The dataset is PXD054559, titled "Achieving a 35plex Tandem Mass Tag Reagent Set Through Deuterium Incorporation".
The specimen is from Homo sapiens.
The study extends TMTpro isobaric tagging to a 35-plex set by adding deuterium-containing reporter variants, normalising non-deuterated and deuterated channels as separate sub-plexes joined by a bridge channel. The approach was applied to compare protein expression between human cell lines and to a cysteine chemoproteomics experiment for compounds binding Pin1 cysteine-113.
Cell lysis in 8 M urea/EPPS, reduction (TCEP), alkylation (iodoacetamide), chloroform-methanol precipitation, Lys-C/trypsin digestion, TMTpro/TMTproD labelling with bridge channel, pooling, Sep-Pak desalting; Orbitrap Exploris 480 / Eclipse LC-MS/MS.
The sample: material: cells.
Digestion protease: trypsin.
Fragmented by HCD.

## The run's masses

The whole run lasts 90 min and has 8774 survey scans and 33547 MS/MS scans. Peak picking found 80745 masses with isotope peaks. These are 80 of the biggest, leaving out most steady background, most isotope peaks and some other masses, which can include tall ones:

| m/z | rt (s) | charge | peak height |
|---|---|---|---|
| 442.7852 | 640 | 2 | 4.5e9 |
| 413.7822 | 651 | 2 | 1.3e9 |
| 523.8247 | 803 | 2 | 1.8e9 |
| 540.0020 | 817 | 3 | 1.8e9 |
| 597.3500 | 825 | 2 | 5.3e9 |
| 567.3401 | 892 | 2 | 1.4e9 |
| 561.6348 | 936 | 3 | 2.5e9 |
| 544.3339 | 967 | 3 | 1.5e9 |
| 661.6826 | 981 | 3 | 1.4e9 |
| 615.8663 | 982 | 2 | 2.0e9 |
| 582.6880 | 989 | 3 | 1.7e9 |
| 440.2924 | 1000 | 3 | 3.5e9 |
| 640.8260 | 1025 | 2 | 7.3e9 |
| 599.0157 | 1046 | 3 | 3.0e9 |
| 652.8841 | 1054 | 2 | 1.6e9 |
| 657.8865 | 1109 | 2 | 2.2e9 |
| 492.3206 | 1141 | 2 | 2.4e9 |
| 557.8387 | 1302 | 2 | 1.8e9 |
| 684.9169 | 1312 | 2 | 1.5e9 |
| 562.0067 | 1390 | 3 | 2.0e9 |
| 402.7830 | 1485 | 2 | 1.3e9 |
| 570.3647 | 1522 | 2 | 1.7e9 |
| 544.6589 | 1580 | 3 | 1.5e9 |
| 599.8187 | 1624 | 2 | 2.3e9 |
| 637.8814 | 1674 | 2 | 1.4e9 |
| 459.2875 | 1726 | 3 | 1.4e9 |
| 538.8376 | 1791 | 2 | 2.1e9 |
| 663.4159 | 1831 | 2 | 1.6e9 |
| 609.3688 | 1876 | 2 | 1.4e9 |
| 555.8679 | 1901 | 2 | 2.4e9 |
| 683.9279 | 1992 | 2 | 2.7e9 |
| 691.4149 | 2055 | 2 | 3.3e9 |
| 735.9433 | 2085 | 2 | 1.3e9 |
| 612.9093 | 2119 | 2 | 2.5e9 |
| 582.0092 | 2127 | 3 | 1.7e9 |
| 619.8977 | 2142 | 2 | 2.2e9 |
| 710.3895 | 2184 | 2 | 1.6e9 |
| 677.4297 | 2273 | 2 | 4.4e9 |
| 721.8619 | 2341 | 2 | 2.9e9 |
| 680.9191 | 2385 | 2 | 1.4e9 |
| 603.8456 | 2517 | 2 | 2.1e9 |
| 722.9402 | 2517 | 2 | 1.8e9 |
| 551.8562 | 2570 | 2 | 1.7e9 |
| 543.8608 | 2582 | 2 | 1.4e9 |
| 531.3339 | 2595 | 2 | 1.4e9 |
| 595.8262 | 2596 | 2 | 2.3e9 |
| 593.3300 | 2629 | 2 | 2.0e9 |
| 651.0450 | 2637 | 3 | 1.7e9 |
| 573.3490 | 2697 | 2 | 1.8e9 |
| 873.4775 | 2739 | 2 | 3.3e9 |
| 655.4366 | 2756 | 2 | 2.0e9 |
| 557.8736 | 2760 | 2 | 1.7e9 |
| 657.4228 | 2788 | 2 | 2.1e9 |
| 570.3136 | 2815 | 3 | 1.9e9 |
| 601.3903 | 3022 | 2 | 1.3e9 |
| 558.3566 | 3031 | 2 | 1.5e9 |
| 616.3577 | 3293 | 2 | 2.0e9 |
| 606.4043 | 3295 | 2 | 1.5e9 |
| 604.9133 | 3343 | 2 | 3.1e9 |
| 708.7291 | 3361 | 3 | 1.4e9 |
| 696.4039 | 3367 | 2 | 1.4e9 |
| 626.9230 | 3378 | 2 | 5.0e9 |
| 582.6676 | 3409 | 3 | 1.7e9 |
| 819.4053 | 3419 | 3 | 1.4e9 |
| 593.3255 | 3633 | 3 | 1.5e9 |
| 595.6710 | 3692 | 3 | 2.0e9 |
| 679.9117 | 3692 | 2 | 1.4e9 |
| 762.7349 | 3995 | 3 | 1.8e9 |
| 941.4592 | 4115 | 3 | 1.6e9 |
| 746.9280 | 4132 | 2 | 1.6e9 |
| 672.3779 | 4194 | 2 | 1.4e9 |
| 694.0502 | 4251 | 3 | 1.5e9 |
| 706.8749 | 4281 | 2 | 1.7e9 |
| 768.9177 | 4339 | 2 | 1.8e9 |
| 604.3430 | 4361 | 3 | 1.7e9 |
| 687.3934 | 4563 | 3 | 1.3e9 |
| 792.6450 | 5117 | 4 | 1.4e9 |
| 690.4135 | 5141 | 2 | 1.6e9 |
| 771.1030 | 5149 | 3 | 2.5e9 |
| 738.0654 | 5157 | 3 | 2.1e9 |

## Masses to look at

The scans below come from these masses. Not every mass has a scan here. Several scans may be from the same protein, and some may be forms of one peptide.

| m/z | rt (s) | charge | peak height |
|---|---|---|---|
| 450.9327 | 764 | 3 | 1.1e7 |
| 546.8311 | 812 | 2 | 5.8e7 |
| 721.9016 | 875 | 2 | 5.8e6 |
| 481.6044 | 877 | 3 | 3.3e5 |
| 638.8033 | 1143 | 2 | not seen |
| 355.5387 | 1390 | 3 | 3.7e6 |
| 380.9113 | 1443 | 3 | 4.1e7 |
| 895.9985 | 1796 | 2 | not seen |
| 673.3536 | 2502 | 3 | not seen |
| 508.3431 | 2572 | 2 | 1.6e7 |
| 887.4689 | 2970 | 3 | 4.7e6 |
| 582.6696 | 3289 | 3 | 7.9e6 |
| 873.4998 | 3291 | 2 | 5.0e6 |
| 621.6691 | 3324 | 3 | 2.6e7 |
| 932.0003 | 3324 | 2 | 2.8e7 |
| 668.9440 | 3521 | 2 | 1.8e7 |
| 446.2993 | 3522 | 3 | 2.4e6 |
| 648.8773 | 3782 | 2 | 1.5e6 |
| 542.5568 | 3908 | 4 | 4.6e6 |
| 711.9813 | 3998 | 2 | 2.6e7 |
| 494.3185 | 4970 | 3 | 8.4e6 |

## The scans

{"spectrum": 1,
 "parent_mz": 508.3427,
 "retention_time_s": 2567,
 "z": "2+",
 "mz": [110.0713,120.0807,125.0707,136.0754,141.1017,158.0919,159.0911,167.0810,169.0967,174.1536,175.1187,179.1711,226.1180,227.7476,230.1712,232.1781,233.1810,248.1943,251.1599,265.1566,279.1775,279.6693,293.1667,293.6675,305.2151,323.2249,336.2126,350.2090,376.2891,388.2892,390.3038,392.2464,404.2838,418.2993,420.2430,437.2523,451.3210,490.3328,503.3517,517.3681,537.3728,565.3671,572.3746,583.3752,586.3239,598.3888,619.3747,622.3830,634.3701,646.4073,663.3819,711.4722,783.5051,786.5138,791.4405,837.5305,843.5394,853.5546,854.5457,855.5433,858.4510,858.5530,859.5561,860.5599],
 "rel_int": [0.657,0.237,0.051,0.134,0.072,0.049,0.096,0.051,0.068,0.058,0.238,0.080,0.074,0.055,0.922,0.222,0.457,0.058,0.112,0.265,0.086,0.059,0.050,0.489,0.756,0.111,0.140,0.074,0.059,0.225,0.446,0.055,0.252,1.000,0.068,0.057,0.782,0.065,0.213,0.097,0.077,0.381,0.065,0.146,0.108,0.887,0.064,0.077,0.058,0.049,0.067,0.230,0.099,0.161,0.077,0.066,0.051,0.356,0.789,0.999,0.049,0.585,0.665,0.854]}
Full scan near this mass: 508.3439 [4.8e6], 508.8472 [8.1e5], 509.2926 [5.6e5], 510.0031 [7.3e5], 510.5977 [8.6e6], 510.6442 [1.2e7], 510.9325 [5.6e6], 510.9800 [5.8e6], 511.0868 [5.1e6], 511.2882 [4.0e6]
Matched peaks: none
Peptide matches: unassigned

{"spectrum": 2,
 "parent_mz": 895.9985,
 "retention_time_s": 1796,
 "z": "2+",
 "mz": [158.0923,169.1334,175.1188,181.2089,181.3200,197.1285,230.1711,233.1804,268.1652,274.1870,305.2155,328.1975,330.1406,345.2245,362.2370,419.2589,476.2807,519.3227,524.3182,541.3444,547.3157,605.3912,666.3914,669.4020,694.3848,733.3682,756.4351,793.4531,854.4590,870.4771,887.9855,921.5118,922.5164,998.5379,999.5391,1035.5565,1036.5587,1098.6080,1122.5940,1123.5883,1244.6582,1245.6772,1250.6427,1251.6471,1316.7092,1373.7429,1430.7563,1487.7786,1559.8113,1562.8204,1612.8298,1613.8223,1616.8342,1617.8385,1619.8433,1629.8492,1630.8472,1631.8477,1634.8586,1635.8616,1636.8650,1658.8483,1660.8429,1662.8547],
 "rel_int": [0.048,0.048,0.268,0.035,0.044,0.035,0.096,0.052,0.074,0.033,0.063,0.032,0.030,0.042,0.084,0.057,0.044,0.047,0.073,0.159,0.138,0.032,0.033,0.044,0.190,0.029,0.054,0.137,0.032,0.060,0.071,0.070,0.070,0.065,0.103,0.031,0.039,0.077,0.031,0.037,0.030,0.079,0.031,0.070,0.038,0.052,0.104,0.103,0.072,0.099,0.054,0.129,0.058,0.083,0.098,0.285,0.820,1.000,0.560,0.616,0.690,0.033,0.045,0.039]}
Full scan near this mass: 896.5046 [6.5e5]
Matched peaks:
y1-NH3: 158.0923
y1: 175.1188
internal PVA: 268.1652
y2: 274.1870
tag ion: 305.2155
y3-NH3: 328.1975
internal QNS: 330.1406
y3: 345.2245
b1: 362.2370
b2: 419.2589
b3: 476.2807
a4: 519.3227
y5-NH3: 524.3182
y5: 541.3444
b4: 547.3157
a5: 666.3914
y6: 669.4020
b5: 694.3848
y7: 756.4351
b6: 793.4531
y8: 870.4771
b7: 921.5118
b7+i: 922.5164
y9: 998.5379
b8: 1035.5565
b8+i: 1036.5587
b9: 1122.5940
b9+i: 1123.5883
b10: 1250.6427
Peptide matches:
1) [+304.2071]-GGGAFVQNSQPVAVR (prob. 99%)

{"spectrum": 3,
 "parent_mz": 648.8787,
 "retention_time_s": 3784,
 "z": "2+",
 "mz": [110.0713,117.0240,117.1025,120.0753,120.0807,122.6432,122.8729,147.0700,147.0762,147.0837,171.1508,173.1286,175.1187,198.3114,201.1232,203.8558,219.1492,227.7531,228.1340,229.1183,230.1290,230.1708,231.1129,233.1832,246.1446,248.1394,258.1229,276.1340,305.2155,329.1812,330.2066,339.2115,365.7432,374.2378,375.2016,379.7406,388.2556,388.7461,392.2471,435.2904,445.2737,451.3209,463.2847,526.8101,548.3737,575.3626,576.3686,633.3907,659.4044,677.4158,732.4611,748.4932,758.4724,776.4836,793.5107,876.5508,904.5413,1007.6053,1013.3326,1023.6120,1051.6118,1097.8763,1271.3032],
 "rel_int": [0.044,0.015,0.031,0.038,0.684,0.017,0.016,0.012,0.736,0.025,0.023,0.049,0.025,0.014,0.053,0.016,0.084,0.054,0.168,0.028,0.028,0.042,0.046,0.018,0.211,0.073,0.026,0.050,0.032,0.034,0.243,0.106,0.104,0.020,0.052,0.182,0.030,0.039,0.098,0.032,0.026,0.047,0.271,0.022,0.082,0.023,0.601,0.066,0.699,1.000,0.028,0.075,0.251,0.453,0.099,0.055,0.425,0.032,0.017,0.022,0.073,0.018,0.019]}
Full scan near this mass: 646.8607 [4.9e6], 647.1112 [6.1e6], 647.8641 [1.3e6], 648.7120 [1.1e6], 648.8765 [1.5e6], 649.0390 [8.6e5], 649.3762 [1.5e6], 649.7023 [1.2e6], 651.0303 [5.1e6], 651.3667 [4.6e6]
Matched peaks:
imm. F: 120.0807
y1: 147.0762
internal TV-CO: 173.1286
internal TV: 201.1232
y2-H2O: 228.1340
y2-NH3: 229.1183
y2: 246.1446
internal QF-CO: 248.1394
internal QF: 276.1340
tag ion: 305.2155
internal TVQ: 329.1812
y3-H2O: 375.2016
b1: 392.2471
a2: 435.2904
b2-H2O: 445.2737
b2: 463.2847
a3: 548.3737
b3: 576.3686
b4-H2O: 659.4044
b4: 677.4158
a5: 748.4932
b5-H2O: 758.4724
b5: 776.4836
a6: 876.5508
b6: 904.5413
a7: 1023.6120
b7: 1051.6118
Peptide matches:
1) [+304.2071]-SALTVQFVQ (prob. 99%)

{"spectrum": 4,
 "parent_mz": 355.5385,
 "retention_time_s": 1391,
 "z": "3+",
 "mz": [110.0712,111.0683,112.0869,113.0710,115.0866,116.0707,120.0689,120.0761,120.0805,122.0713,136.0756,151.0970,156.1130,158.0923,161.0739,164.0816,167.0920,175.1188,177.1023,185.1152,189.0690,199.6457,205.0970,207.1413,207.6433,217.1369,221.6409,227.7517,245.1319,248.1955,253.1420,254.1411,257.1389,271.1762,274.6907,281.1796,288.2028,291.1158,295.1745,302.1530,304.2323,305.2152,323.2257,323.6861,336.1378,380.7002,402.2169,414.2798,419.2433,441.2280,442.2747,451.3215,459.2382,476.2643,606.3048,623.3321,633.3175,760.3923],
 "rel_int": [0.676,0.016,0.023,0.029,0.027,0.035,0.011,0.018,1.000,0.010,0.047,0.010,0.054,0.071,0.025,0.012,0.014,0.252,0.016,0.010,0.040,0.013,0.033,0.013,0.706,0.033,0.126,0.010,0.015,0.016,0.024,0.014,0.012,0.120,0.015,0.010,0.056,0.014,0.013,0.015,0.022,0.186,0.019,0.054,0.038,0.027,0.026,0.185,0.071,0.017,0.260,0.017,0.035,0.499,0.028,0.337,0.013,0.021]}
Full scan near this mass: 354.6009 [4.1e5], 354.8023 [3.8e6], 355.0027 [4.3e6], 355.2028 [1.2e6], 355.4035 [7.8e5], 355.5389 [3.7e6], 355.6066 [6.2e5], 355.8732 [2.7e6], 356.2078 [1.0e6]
Matched peaks:
imm. R-NH3: 112.0869
y1-NH3: 158.0923
y1: 175.1188
y4^2: 221.6409
y2-NH3: 271.1762
y2: 288.2028
tag ion: 305.2152
y4: 442.2747
b4: 623.3321
Peptide matches:
1) [+304.2071]-SGSSPGLR (prob. 85%)
2) other (prob. 15%)

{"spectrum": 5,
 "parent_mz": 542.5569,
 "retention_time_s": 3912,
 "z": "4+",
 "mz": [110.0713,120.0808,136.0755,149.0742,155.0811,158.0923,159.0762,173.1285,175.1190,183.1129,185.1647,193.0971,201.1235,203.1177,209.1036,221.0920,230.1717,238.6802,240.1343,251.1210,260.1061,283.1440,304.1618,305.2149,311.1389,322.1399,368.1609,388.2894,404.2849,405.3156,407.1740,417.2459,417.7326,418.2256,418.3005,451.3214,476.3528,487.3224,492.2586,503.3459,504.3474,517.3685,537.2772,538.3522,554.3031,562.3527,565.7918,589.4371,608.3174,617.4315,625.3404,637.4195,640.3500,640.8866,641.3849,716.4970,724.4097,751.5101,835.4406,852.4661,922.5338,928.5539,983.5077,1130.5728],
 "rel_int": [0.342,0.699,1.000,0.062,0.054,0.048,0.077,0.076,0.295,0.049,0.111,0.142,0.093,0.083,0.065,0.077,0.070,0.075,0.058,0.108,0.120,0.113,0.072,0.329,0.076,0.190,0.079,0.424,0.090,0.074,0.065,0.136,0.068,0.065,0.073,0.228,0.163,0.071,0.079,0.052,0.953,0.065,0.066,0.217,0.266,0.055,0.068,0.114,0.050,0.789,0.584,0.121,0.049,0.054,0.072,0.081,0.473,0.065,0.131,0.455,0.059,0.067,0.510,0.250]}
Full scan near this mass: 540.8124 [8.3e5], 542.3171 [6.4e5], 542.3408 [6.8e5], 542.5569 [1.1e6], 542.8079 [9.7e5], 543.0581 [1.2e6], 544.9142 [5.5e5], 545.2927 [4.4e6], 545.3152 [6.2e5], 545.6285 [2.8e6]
Matched peaks:
imm. H: 110.0713
imm. F: 120.0808
imm. Y: 136.0755
y1-NH3: 158.0923
internal TG: 159.0762
internal VT-CO: 173.1285
y1: 175.1190
internal VT-H2O: 183.1129
internal GY-CO: 193.0971
internal VT: 201.1235
internal AH: 209.1036
internal GY: 221.0920
internal MQ: 260.1061
internal YF-CO: 283.1440
y2: 304.1618
tag ion: 305.2149
internal YF: 311.1389
internal TGY: 322.1399
internal GYF: 368.1609
a1: 405.3156
internal FMQ: 407.1740
y3: 417.2459
y7-H2O^2: 417.7326
y7-NH3^2: 418.2256
a2: 476.3528
b2-NH3: 487.3224
y8^2: 492.2586
b2: 504.3474
y4-NH3: 537.2772
y4: 554.3031
y9^2: 565.7918
a3: 589.4371
y5-NH3: 608.3174
b3: 617.4315
y5: 625.3404
b4: 716.4970
y6: 724.4097
y7-NH3: 835.4406
y7: 852.4661
y8: 983.5077
y9: 1130.5728
Peptide matches:
1) K[+304.2071]ALVTGYFMQVAHLER (prob. 55%)
2) [+304.2071]-KALVTGYFMQVAHLER (prob. 45%)
The site of the modification is ambiguous.

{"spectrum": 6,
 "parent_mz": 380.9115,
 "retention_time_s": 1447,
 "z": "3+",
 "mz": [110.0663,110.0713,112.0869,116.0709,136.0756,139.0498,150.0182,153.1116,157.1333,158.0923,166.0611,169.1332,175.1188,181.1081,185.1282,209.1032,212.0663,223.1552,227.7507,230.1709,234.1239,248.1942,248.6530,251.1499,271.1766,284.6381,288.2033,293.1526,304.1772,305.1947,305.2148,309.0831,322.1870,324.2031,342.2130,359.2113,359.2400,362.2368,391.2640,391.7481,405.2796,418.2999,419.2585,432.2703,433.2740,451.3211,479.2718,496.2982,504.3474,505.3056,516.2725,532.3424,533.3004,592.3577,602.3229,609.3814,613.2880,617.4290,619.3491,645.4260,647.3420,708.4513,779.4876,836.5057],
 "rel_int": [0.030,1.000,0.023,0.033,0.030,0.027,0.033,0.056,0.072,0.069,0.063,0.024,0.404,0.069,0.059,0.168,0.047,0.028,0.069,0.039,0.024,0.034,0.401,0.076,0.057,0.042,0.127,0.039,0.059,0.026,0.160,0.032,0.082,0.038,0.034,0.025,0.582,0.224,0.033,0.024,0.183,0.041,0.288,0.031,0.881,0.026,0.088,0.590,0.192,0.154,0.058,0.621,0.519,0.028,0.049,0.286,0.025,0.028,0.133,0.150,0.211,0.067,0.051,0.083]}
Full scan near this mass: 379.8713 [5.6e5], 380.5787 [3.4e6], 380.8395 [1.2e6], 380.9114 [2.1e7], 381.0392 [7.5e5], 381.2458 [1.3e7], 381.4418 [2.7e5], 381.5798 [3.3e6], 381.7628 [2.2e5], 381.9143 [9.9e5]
Matched peaks:
imm. H: 110.0713
imm. R-NH3: 112.0869
internal AL-CO: 157.1333
y1-NH3: 158.0923
y1: 175.1188
internal HA-CO: 181.1081
internal AL: 185.1282
internal HA: 209.1032
internal LH-CO: 223.1552
y4^2: 248.6530
internal LH: 251.1499
y2-NH3: 271.1766
y2: 288.2033
y5^2: 305.1947
tag ion: 305.2148
internal LHA: 322.1870
y3-NH3: 342.2130
y3: 359.2400
b1: 362.2368
b5^2: 391.7481
a2: 405.2796
b2: 433.2740
y4-NH3: 479.2718
y4: 496.2982
a3: 504.3474
b3: 532.3424
y5-NH3: 592.3577
y5: 609.3814
a4: 617.4290
b4: 645.4260
y6: 708.4513
y7: 779.4876
Peptide matches:
1) [+304.2071]-GAVLHALR (prob. 99%)

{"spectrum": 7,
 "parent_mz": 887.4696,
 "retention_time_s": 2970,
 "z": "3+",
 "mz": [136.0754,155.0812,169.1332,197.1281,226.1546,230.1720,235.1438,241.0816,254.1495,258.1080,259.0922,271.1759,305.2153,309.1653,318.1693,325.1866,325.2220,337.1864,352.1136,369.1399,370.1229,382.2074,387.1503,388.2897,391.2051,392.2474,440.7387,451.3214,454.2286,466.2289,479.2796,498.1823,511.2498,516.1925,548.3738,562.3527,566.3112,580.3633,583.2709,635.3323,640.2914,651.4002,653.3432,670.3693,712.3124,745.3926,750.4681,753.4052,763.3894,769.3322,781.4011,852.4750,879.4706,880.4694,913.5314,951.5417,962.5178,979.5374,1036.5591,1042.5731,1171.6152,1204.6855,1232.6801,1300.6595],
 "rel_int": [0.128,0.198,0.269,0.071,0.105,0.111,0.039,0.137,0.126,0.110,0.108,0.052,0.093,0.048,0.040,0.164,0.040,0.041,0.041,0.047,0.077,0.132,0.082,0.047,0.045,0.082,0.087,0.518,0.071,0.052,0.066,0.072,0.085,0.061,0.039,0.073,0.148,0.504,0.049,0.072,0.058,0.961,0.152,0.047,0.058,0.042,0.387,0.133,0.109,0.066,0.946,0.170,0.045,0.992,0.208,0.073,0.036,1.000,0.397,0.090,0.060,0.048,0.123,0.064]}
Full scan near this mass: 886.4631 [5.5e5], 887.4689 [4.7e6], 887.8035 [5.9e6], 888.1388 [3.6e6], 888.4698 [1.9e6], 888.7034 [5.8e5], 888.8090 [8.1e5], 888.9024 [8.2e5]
Matched peaks:
imm. Y: 136.0754
internal GP: 155.0812
internal PV-CO: 169.1332
internal PV: 197.1281
internal EE-H2O: 241.0816
internal VGP: 254.1495
internal QE: 258.1080
internal EE: 259.0922
tag ion: 305.2153
internal PVQ: 325.1866
internal QEE-H2O: 369.1399
internal GPVQ: 382.2074
internal QEE: 387.1503
b1: 392.2474
y1: 451.3214
internal PVQE: 454.2286
b2: 479.2796
internal QEEE: 516.1925
y2-H2O: 562.3527
b3: 566.3112
y2: 580.3633
internal PVQEE: 583.2709
b4-H2O: 635.3323
y3: 651.4002
b4: 653.3432
internal PVQEEE: 712.3124
y4: 750.4681
a5: 753.4052
b5-H2O: 763.3894
b5: 781.4011
a6: 852.4750
b6: 880.4694
y5: 913.5314
a7: 951.5417
b7-NH3: 962.5178
b7: 979.5374
b8: 1036.5591
y6: 1042.5731
y7: 1171.6152
a10: 1204.6855
b10: 1232.6801
y8: 1300.6595
Peptide matches:
1) [+304.2071]-SSSSQVVGPVQEEEYVAEK[+304.2071] (prob. 99%)

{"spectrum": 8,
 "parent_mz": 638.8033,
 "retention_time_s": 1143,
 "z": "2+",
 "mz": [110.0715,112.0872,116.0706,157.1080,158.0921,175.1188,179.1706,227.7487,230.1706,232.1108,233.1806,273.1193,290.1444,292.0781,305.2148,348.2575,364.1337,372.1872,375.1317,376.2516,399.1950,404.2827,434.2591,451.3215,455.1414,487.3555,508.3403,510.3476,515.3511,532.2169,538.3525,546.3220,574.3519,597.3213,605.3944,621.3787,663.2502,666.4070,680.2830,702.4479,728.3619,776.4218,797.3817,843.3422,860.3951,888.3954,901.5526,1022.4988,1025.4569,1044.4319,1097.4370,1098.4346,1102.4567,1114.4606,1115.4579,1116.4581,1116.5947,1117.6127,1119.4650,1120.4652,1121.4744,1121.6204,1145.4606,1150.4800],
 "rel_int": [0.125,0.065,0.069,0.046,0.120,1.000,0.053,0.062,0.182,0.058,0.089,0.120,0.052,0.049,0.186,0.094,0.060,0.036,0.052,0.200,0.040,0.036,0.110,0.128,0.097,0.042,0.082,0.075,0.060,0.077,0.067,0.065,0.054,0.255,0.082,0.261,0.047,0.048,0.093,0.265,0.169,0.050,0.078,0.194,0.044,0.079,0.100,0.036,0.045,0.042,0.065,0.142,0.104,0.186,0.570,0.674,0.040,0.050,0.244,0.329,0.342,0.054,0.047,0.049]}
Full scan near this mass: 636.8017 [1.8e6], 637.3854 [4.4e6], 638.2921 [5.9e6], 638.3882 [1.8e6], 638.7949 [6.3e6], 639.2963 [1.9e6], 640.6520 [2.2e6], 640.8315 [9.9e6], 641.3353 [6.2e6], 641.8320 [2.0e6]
Matched peaks:
imm. R-NH3: 112.0872
y1-H2O: 157.1080
y1-NH3: 158.0921
y1: 175.1188
y2-NH3: 273.1193
y2: 290.1444
tag ion: 305.2148
y3-NH3: 372.1872
internal C[+57.0215]VD: 375.1317
b1: 434.2591
internal YMC[+57.0215]: 455.1414
y4-NH3: 532.2169
b2: 597.3213
y5-NH3: 663.2502
y5: 680.2830
b3: 728.3619
y6: 843.3422
a4: 860.3951
b4: 888.3954
Peptide matches:
1) [+304.2071]-EYMC[+57.0215]VDR (prob. 99%)

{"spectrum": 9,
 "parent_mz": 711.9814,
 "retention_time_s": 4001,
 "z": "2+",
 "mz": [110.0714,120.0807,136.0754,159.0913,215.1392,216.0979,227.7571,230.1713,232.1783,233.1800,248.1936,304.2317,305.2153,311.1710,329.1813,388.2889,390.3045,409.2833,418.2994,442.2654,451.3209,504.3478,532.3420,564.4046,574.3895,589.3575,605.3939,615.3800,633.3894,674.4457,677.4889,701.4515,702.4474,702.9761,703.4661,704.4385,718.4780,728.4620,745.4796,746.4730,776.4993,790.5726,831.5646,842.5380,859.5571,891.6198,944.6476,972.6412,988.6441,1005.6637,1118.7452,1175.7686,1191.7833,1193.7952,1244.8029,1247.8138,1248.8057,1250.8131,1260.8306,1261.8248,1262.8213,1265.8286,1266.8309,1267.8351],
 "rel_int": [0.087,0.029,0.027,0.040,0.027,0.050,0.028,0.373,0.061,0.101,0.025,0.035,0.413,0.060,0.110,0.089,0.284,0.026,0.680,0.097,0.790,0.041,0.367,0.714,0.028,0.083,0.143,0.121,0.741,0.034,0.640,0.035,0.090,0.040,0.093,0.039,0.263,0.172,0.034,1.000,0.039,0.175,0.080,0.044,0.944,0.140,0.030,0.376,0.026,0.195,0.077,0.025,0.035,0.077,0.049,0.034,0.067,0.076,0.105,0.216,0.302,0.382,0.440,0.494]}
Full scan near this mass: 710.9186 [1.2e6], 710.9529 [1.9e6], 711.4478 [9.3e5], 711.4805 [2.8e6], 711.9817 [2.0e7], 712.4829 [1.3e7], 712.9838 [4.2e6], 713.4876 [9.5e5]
Matched peaks:
internal TI: 215.1392
internal NT: 216.0979
tag ion: 305.2153
internal NTI-H2O: 311.1710
internal NTI: 329.1813
a1: 390.3045
b1: 418.2994
internal NTII: 442.2654
y1: 451.3209
a2: 504.3478
b2: 532.3420
y2: 564.4046
a3: 605.3939
b3-H2O: 615.3800
b3: 633.3894
y3: 677.4889
precursor-H2O^2: 702.9761
precursor-NH3^2: 703.4661
a4: 718.4780
b4-H2O: 728.4620
b4: 746.4730
y4: 790.5726
a5: 831.5646
b5-NH3: 842.5380
b5: 859.5571
y5: 891.6198
a6: 944.6476
b6: 972.6412
y6-NH3: 988.6441
y6: 1005.6637
Peptide matches:
1) [+304.2071]-LNTIIIK[+304.2071] (prob. 90%)
2) [+304.2071]-LNTLLIK[+304.2071] (prob. 10%)
These differ only by I and L, which have the same mass.

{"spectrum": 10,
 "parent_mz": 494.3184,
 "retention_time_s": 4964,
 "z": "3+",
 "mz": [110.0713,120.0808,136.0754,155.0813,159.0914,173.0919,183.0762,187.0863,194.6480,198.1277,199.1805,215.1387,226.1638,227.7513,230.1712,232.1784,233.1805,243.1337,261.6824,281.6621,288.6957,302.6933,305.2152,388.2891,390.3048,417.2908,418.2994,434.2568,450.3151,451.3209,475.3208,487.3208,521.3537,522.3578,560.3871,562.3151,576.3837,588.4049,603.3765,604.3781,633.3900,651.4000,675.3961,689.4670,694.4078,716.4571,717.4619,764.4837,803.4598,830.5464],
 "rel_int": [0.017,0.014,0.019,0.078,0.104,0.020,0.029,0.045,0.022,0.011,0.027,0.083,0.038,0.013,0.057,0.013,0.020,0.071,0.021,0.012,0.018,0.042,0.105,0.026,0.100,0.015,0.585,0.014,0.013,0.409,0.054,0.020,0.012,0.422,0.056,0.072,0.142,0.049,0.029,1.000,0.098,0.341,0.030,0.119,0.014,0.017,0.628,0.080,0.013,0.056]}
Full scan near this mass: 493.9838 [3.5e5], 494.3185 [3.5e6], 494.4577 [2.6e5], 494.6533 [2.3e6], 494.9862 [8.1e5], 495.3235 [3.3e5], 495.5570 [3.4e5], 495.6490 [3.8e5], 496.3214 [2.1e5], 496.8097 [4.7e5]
Matched peaks:
imm. W: 159.0914
internal IE-CO: 215.1387
y1^2: 226.1638
internal IE: 243.1337
y2^2: 261.6824
tag ion: 305.2152
a1: 390.3048
b1: 418.2994
y1: 451.3209
y2: 522.3578
a2: 576.3837
b2: 604.3781
y3-H2O: 633.3900
y3: 651.4000
a3: 689.4670
b3: 717.4619
y4: 764.4837
b4: 830.5464
Peptide matches:
1) [+304.2071]-LWIIEAK[+304.2071] (prob. 99%)

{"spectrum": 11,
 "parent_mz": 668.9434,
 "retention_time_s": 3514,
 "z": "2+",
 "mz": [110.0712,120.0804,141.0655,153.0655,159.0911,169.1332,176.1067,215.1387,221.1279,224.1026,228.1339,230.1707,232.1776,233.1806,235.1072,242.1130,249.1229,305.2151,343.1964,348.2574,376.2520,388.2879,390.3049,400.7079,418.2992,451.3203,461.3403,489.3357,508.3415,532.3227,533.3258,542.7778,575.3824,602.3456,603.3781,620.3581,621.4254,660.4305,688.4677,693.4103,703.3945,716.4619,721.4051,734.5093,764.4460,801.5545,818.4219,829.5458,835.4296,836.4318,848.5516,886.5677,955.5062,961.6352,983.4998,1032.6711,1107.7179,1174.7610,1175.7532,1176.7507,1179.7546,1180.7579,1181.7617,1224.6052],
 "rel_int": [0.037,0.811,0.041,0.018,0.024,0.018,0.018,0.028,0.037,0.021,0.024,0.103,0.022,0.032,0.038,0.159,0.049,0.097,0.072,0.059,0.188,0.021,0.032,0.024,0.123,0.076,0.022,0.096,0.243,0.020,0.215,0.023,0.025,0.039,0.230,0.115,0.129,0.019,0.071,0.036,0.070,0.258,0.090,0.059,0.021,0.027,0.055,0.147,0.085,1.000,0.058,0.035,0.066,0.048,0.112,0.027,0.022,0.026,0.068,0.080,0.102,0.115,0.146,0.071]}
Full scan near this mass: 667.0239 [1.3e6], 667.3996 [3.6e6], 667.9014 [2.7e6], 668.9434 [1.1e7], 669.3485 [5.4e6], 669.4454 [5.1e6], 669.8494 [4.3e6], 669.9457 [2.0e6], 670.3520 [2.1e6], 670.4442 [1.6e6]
Matched peaks:
tag ion: 305.2151
a1: 348.2574
b1: 376.2520
y1: 451.3203
a2: 461.3403
b2: 489.3357
y2: 508.3415
a3: 575.3824
b3: 603.3781
y3: 621.4254
precursor-NH3^2: 660.4305
a4: 688.4677
b4: 716.4619
y4: 734.5093
a5: 801.5545
b5: 829.5458
y5: 848.5516
b6: 886.5677
y6: 961.6352
Peptide matches:
1) [+304.2071]-ALNLIGK[+304.2071] (prob. 90%)
2) [+304.2071]-ALNILGK[+304.2071] (prob. 10%)
These differ only by I and L, which have the same mass.

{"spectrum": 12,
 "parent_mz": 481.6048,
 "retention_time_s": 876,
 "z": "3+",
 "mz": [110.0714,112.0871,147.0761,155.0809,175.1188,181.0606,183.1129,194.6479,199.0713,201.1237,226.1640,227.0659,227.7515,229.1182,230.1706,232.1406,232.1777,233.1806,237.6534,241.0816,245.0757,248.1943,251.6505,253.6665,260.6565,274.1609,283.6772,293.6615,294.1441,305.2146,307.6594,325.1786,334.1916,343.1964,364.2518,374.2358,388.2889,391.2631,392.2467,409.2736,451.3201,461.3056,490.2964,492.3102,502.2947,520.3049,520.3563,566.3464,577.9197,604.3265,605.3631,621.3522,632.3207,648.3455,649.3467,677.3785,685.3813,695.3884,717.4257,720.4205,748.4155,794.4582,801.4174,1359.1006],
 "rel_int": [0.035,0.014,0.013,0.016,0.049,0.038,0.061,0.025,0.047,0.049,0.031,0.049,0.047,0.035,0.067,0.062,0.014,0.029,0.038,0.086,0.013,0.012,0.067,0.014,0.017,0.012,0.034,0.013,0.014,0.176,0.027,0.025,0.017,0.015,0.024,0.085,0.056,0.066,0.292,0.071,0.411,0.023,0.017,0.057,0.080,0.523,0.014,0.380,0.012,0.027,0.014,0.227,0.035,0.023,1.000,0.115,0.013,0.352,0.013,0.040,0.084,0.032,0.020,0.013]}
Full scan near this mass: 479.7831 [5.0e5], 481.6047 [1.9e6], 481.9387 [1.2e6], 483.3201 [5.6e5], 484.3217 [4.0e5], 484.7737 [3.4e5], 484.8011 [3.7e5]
Matched peaks:
internal EV-CO: 201.1237
y1^2: 226.1640
internal ED-H2O: 227.0659
internal EV: 229.1182
internal ED: 245.0757
y2^2: 283.6772
tag ion: 305.2146
a1: 364.2518
b1: 392.2467
y1: 451.3201
a2: 492.3102
b2-H2O: 502.2947
b2: 520.3049
y2: 566.3464
a3: 621.3522
b3-NH3: 632.3207
b3: 649.3467
y3-H2O: 677.3785
y3: 695.3884
a4: 720.4205
b4: 748.4155
y4: 794.4582
Peptide matches:
1) [+304.2071]-SQEVEDK[+304.2071] (prob. 99%)

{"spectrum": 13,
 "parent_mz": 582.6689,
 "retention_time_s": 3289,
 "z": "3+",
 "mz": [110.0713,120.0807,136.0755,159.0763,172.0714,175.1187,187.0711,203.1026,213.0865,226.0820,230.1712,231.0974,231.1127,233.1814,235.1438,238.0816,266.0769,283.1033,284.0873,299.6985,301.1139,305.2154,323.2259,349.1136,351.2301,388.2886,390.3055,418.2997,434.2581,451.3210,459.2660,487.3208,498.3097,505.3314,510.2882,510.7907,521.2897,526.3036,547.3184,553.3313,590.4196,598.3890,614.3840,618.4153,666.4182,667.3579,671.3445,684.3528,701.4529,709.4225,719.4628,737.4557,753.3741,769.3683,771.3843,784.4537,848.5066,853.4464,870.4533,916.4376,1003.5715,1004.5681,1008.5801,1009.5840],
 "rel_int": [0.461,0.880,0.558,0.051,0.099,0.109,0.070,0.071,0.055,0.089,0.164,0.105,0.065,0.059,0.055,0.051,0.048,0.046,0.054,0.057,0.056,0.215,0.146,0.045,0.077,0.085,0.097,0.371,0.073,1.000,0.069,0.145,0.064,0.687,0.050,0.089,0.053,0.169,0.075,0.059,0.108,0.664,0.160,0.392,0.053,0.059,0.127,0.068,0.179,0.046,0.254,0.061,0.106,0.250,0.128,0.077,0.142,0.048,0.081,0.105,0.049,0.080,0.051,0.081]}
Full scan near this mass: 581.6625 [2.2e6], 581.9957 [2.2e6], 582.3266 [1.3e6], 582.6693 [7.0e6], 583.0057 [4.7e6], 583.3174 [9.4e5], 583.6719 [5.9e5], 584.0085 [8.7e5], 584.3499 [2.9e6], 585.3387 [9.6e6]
Matched peaks:
imm. F: 120.0807
internal GE-CO: 159.0763
internal NG: 172.0714
internal GE: 187.0711
internal TE-CO: 203.1026
internal TE-H2O: 213.0865
internal TE: 231.0974
internal ENG-H2O: 283.1033
y2^2: 299.6985
internal ENG: 301.1139
tag ion: 305.2154
a1: 390.3055
b1: 418.2997
y1: 451.3210
b2-H2O: 487.3208
b2: 505.3314
a3: 590.4196
y2: 598.3890
b3: 618.4153
b4-H2O: 701.4529
y3-H2O: 709.4225
b4: 719.4628
y4: 784.4537
b5: 848.5066
Peptide matches:
1) [+304.2071]-LSITENGEFK[+304.2071] (prob. 99%)

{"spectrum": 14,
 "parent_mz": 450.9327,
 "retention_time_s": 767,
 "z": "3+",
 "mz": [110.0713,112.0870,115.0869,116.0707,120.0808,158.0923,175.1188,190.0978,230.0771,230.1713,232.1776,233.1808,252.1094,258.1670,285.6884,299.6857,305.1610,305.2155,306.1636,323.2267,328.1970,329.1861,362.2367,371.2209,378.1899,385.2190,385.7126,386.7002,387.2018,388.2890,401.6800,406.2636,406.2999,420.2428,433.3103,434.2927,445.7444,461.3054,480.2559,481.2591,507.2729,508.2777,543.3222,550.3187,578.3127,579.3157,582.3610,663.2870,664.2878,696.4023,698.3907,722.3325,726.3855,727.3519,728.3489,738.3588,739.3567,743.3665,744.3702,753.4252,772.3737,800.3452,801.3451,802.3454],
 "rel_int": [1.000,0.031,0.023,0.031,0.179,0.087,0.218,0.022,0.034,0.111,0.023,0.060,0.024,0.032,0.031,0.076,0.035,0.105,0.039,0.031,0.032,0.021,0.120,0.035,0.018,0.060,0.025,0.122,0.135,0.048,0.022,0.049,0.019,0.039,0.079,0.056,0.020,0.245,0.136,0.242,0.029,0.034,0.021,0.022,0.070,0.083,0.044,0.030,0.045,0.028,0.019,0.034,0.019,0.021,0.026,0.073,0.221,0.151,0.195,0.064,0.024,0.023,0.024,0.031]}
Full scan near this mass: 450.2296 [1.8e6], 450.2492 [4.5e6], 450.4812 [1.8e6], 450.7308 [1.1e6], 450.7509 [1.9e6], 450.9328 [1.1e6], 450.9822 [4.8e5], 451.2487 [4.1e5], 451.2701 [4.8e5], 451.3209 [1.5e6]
Matched peaks:
imm. H: 110.0713
b3^2: 299.6857
tag ion: 305.2155
b4^2: 328.1970
b1: 362.2367
b5^2: 385.2190
a2: 433.3103
y1-NH3: 434.2927
y5^2: 445.7444
b2: 461.3054
y2: 582.3610
y3: 696.4023
y4: 753.4252
Peptide matches:
1) [+304.2071]-GVHGNMK[+304.2071] (prob. 98%)

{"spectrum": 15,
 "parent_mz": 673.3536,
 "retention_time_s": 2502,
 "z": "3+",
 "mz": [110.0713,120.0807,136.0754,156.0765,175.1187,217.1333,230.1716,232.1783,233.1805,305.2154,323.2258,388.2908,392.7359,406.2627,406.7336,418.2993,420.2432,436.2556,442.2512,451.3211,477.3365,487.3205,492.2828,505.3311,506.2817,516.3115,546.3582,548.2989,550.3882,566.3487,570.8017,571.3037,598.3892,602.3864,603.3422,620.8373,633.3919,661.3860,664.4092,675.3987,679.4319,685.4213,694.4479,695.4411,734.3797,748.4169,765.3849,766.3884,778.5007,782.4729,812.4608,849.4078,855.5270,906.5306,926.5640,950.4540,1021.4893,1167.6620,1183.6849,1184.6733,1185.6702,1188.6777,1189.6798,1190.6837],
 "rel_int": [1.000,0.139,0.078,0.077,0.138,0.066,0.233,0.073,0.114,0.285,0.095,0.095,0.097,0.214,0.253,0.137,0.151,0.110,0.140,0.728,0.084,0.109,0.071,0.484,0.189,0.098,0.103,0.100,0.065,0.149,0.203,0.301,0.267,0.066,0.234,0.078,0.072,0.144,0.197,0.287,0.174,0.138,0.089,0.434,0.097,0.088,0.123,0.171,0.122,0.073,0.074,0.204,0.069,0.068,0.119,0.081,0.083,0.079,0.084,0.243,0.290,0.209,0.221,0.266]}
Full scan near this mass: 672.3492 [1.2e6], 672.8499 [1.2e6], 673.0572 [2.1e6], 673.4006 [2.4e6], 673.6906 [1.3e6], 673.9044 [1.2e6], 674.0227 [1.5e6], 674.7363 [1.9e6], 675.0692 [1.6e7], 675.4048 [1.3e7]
Matched peaks:
imm. F: 120.0807
tag ion: 305.2154
y1: 451.3211
b2: 516.3115
y2: 598.3892
b3: 603.3422
y3: 695.4411
b4: 734.3797
y4: 782.4729
b5: 849.4078
b6: 950.4540
b7: 1021.4893
Peptide matches:
1) [+304.2071]-PNSMDTANTSPFK[+304.2071] (prob. 99%)

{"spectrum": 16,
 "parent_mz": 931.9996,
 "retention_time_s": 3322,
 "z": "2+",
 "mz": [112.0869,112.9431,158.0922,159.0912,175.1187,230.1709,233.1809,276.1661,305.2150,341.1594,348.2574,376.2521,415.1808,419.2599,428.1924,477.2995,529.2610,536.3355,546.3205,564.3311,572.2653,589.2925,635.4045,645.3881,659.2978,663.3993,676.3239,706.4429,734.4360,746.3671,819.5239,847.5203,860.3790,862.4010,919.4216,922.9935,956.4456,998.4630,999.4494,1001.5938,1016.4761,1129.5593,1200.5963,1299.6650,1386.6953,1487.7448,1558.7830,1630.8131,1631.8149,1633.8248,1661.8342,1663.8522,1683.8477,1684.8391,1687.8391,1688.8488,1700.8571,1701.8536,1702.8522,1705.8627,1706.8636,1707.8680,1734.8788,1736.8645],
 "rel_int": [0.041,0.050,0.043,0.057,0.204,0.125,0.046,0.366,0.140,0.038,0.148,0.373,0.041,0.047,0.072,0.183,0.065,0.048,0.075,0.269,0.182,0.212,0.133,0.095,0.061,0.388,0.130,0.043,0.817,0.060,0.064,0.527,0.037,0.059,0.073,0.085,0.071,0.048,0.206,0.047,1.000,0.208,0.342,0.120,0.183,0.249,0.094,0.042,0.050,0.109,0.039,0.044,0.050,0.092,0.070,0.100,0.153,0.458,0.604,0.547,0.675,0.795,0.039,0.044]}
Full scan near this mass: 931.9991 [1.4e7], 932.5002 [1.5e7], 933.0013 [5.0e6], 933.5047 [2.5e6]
Matched peaks:
imm. R-NH3: 112.0869
y1-NH3: 158.0922
imm. W: 159.0912
y1: 175.1187
y2: 276.1661
tag ion: 305.2150
internal PGW: 341.1594
a1: 348.2574
b1: 376.2521
internal PSET: 415.1808
internal PGWS: 428.1924
b2: 477.2995
a3: 536.3355
b3-H2O: 546.3205
b3: 564.3311
y5-NH3: 572.2653
y5: 589.2925
a4: 635.4045
b4-H2O: 645.3881
y6-NH3: 659.2978
b4: 663.3993
y6: 676.3239
a5: 706.4429
b5: 734.4360
a6: 819.5239
b6: 847.5203
y7: 862.4010
y8: 919.4216
precursor-H2O^2: 922.9935
y9-H2O: 998.4630
y9-NH3: 999.4494
b8: 1001.5938
y9: 1016.4761
y10: 1129.5593
y11: 1200.5963
y12: 1299.6650
y13: 1386.6953
y14: 1487.7448
Peptide matches:
1) [+304.2071]-ATSVALPGWSPSETR (prob. 99%)

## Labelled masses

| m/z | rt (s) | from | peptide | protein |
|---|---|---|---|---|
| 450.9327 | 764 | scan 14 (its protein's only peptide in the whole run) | [+304.2071]-GVHGNMK[+304.2071] | RBM28 (rests on one peptide) |
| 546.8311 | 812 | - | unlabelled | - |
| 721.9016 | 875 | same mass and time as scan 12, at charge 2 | [+304.2071]-SQEVEDK[+304.2071] | KIF5B (or a close relative) |
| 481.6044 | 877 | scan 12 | [+304.2071]-SQEVEDK[+304.2071] | KIF5B (or a close relative) |
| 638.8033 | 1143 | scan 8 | [+304.2071]-EYMC[+57.0215]VDR | METTL17 |
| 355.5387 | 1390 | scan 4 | [+304.2071]-SGSSPGLR | SRRM2 |
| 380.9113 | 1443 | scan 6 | [+304.2071]-GAVLHALR | METTL17 |
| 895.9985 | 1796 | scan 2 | [+304.2071]-GGGAFVQNSQPVAVR | KIF5B |
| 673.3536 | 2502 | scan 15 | [+304.2071]-PNSMDTANTSPFK[+304.2071] | RASAL2 |
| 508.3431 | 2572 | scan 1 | unlabelled | - |
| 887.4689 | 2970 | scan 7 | [+304.2071]-SSSSQVVGPVQEEEYVAEK[+304.2071] | AKAP1 |
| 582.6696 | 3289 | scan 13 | [+304.2071]-LSITENGEFK[+304.2071] | RASAL2 |
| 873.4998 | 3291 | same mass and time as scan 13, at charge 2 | [+304.2071]-LSITENGEFK[+304.2071] | RASAL2 |
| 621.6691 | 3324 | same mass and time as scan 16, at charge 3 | [+304.2071]-ATSVALPGWSPSETR | PKN2 |
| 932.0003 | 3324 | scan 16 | [+304.2071]-ATSVALPGWSPSETR | PKN2 |
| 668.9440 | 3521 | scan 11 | [+304.2071]-ALNLIGK[+304.2071] | AKAP1 (or a close relative) |
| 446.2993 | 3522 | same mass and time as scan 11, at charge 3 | [+304.2071]-ALNLIGK[+304.2071] | AKAP1 (or a close relative) |
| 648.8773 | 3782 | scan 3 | [+304.2071]-SALTVQFVQ | RAP1B (or a close relative) |
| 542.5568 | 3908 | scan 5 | K[+304.2071]ALVTGYFMQVAHLER (site uncertain) | DHX15 |
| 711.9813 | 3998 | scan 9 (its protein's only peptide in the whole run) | [+304.2071]-LNTIIIK[+304.2071] | TASOR (or a close relative) (rests on one peptide) |
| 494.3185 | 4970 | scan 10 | [+304.2071]-LWIIEAK[+304.2071] | RASAL2 |

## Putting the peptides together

- Scans 2 and 12: 2 peptides of Kinesin-1 heavy chain (KIF5B, P33176). These scans cover residues 506-512 and 942-956 of its 963 residues. 1 of the peptides could also come from a close relative.
- Scans 6 and 8: 2 peptides of Ribosome assembly protein METTL17, mitochondrial (METTL17, Q9H7H0). These scans cover residues 132-139 and 213-219 of its 456 residues.
- Scans 7 and 11: 2 peptides of A-kinase anchor protein 1, mitochondrial (AKAP1, Q92667). These scans cover residues 248-266 and 667-673 of its 903 residues. 1 of the peptides could also come from a close relative.
- Scans 10, 13 and 15: 3 peptides of Ras GTPase-activating protein nGAP (RASAL2, Q9UJF2). These scans cover residues 26-38, 173-179 and 1126-1135 of its 1139 residues.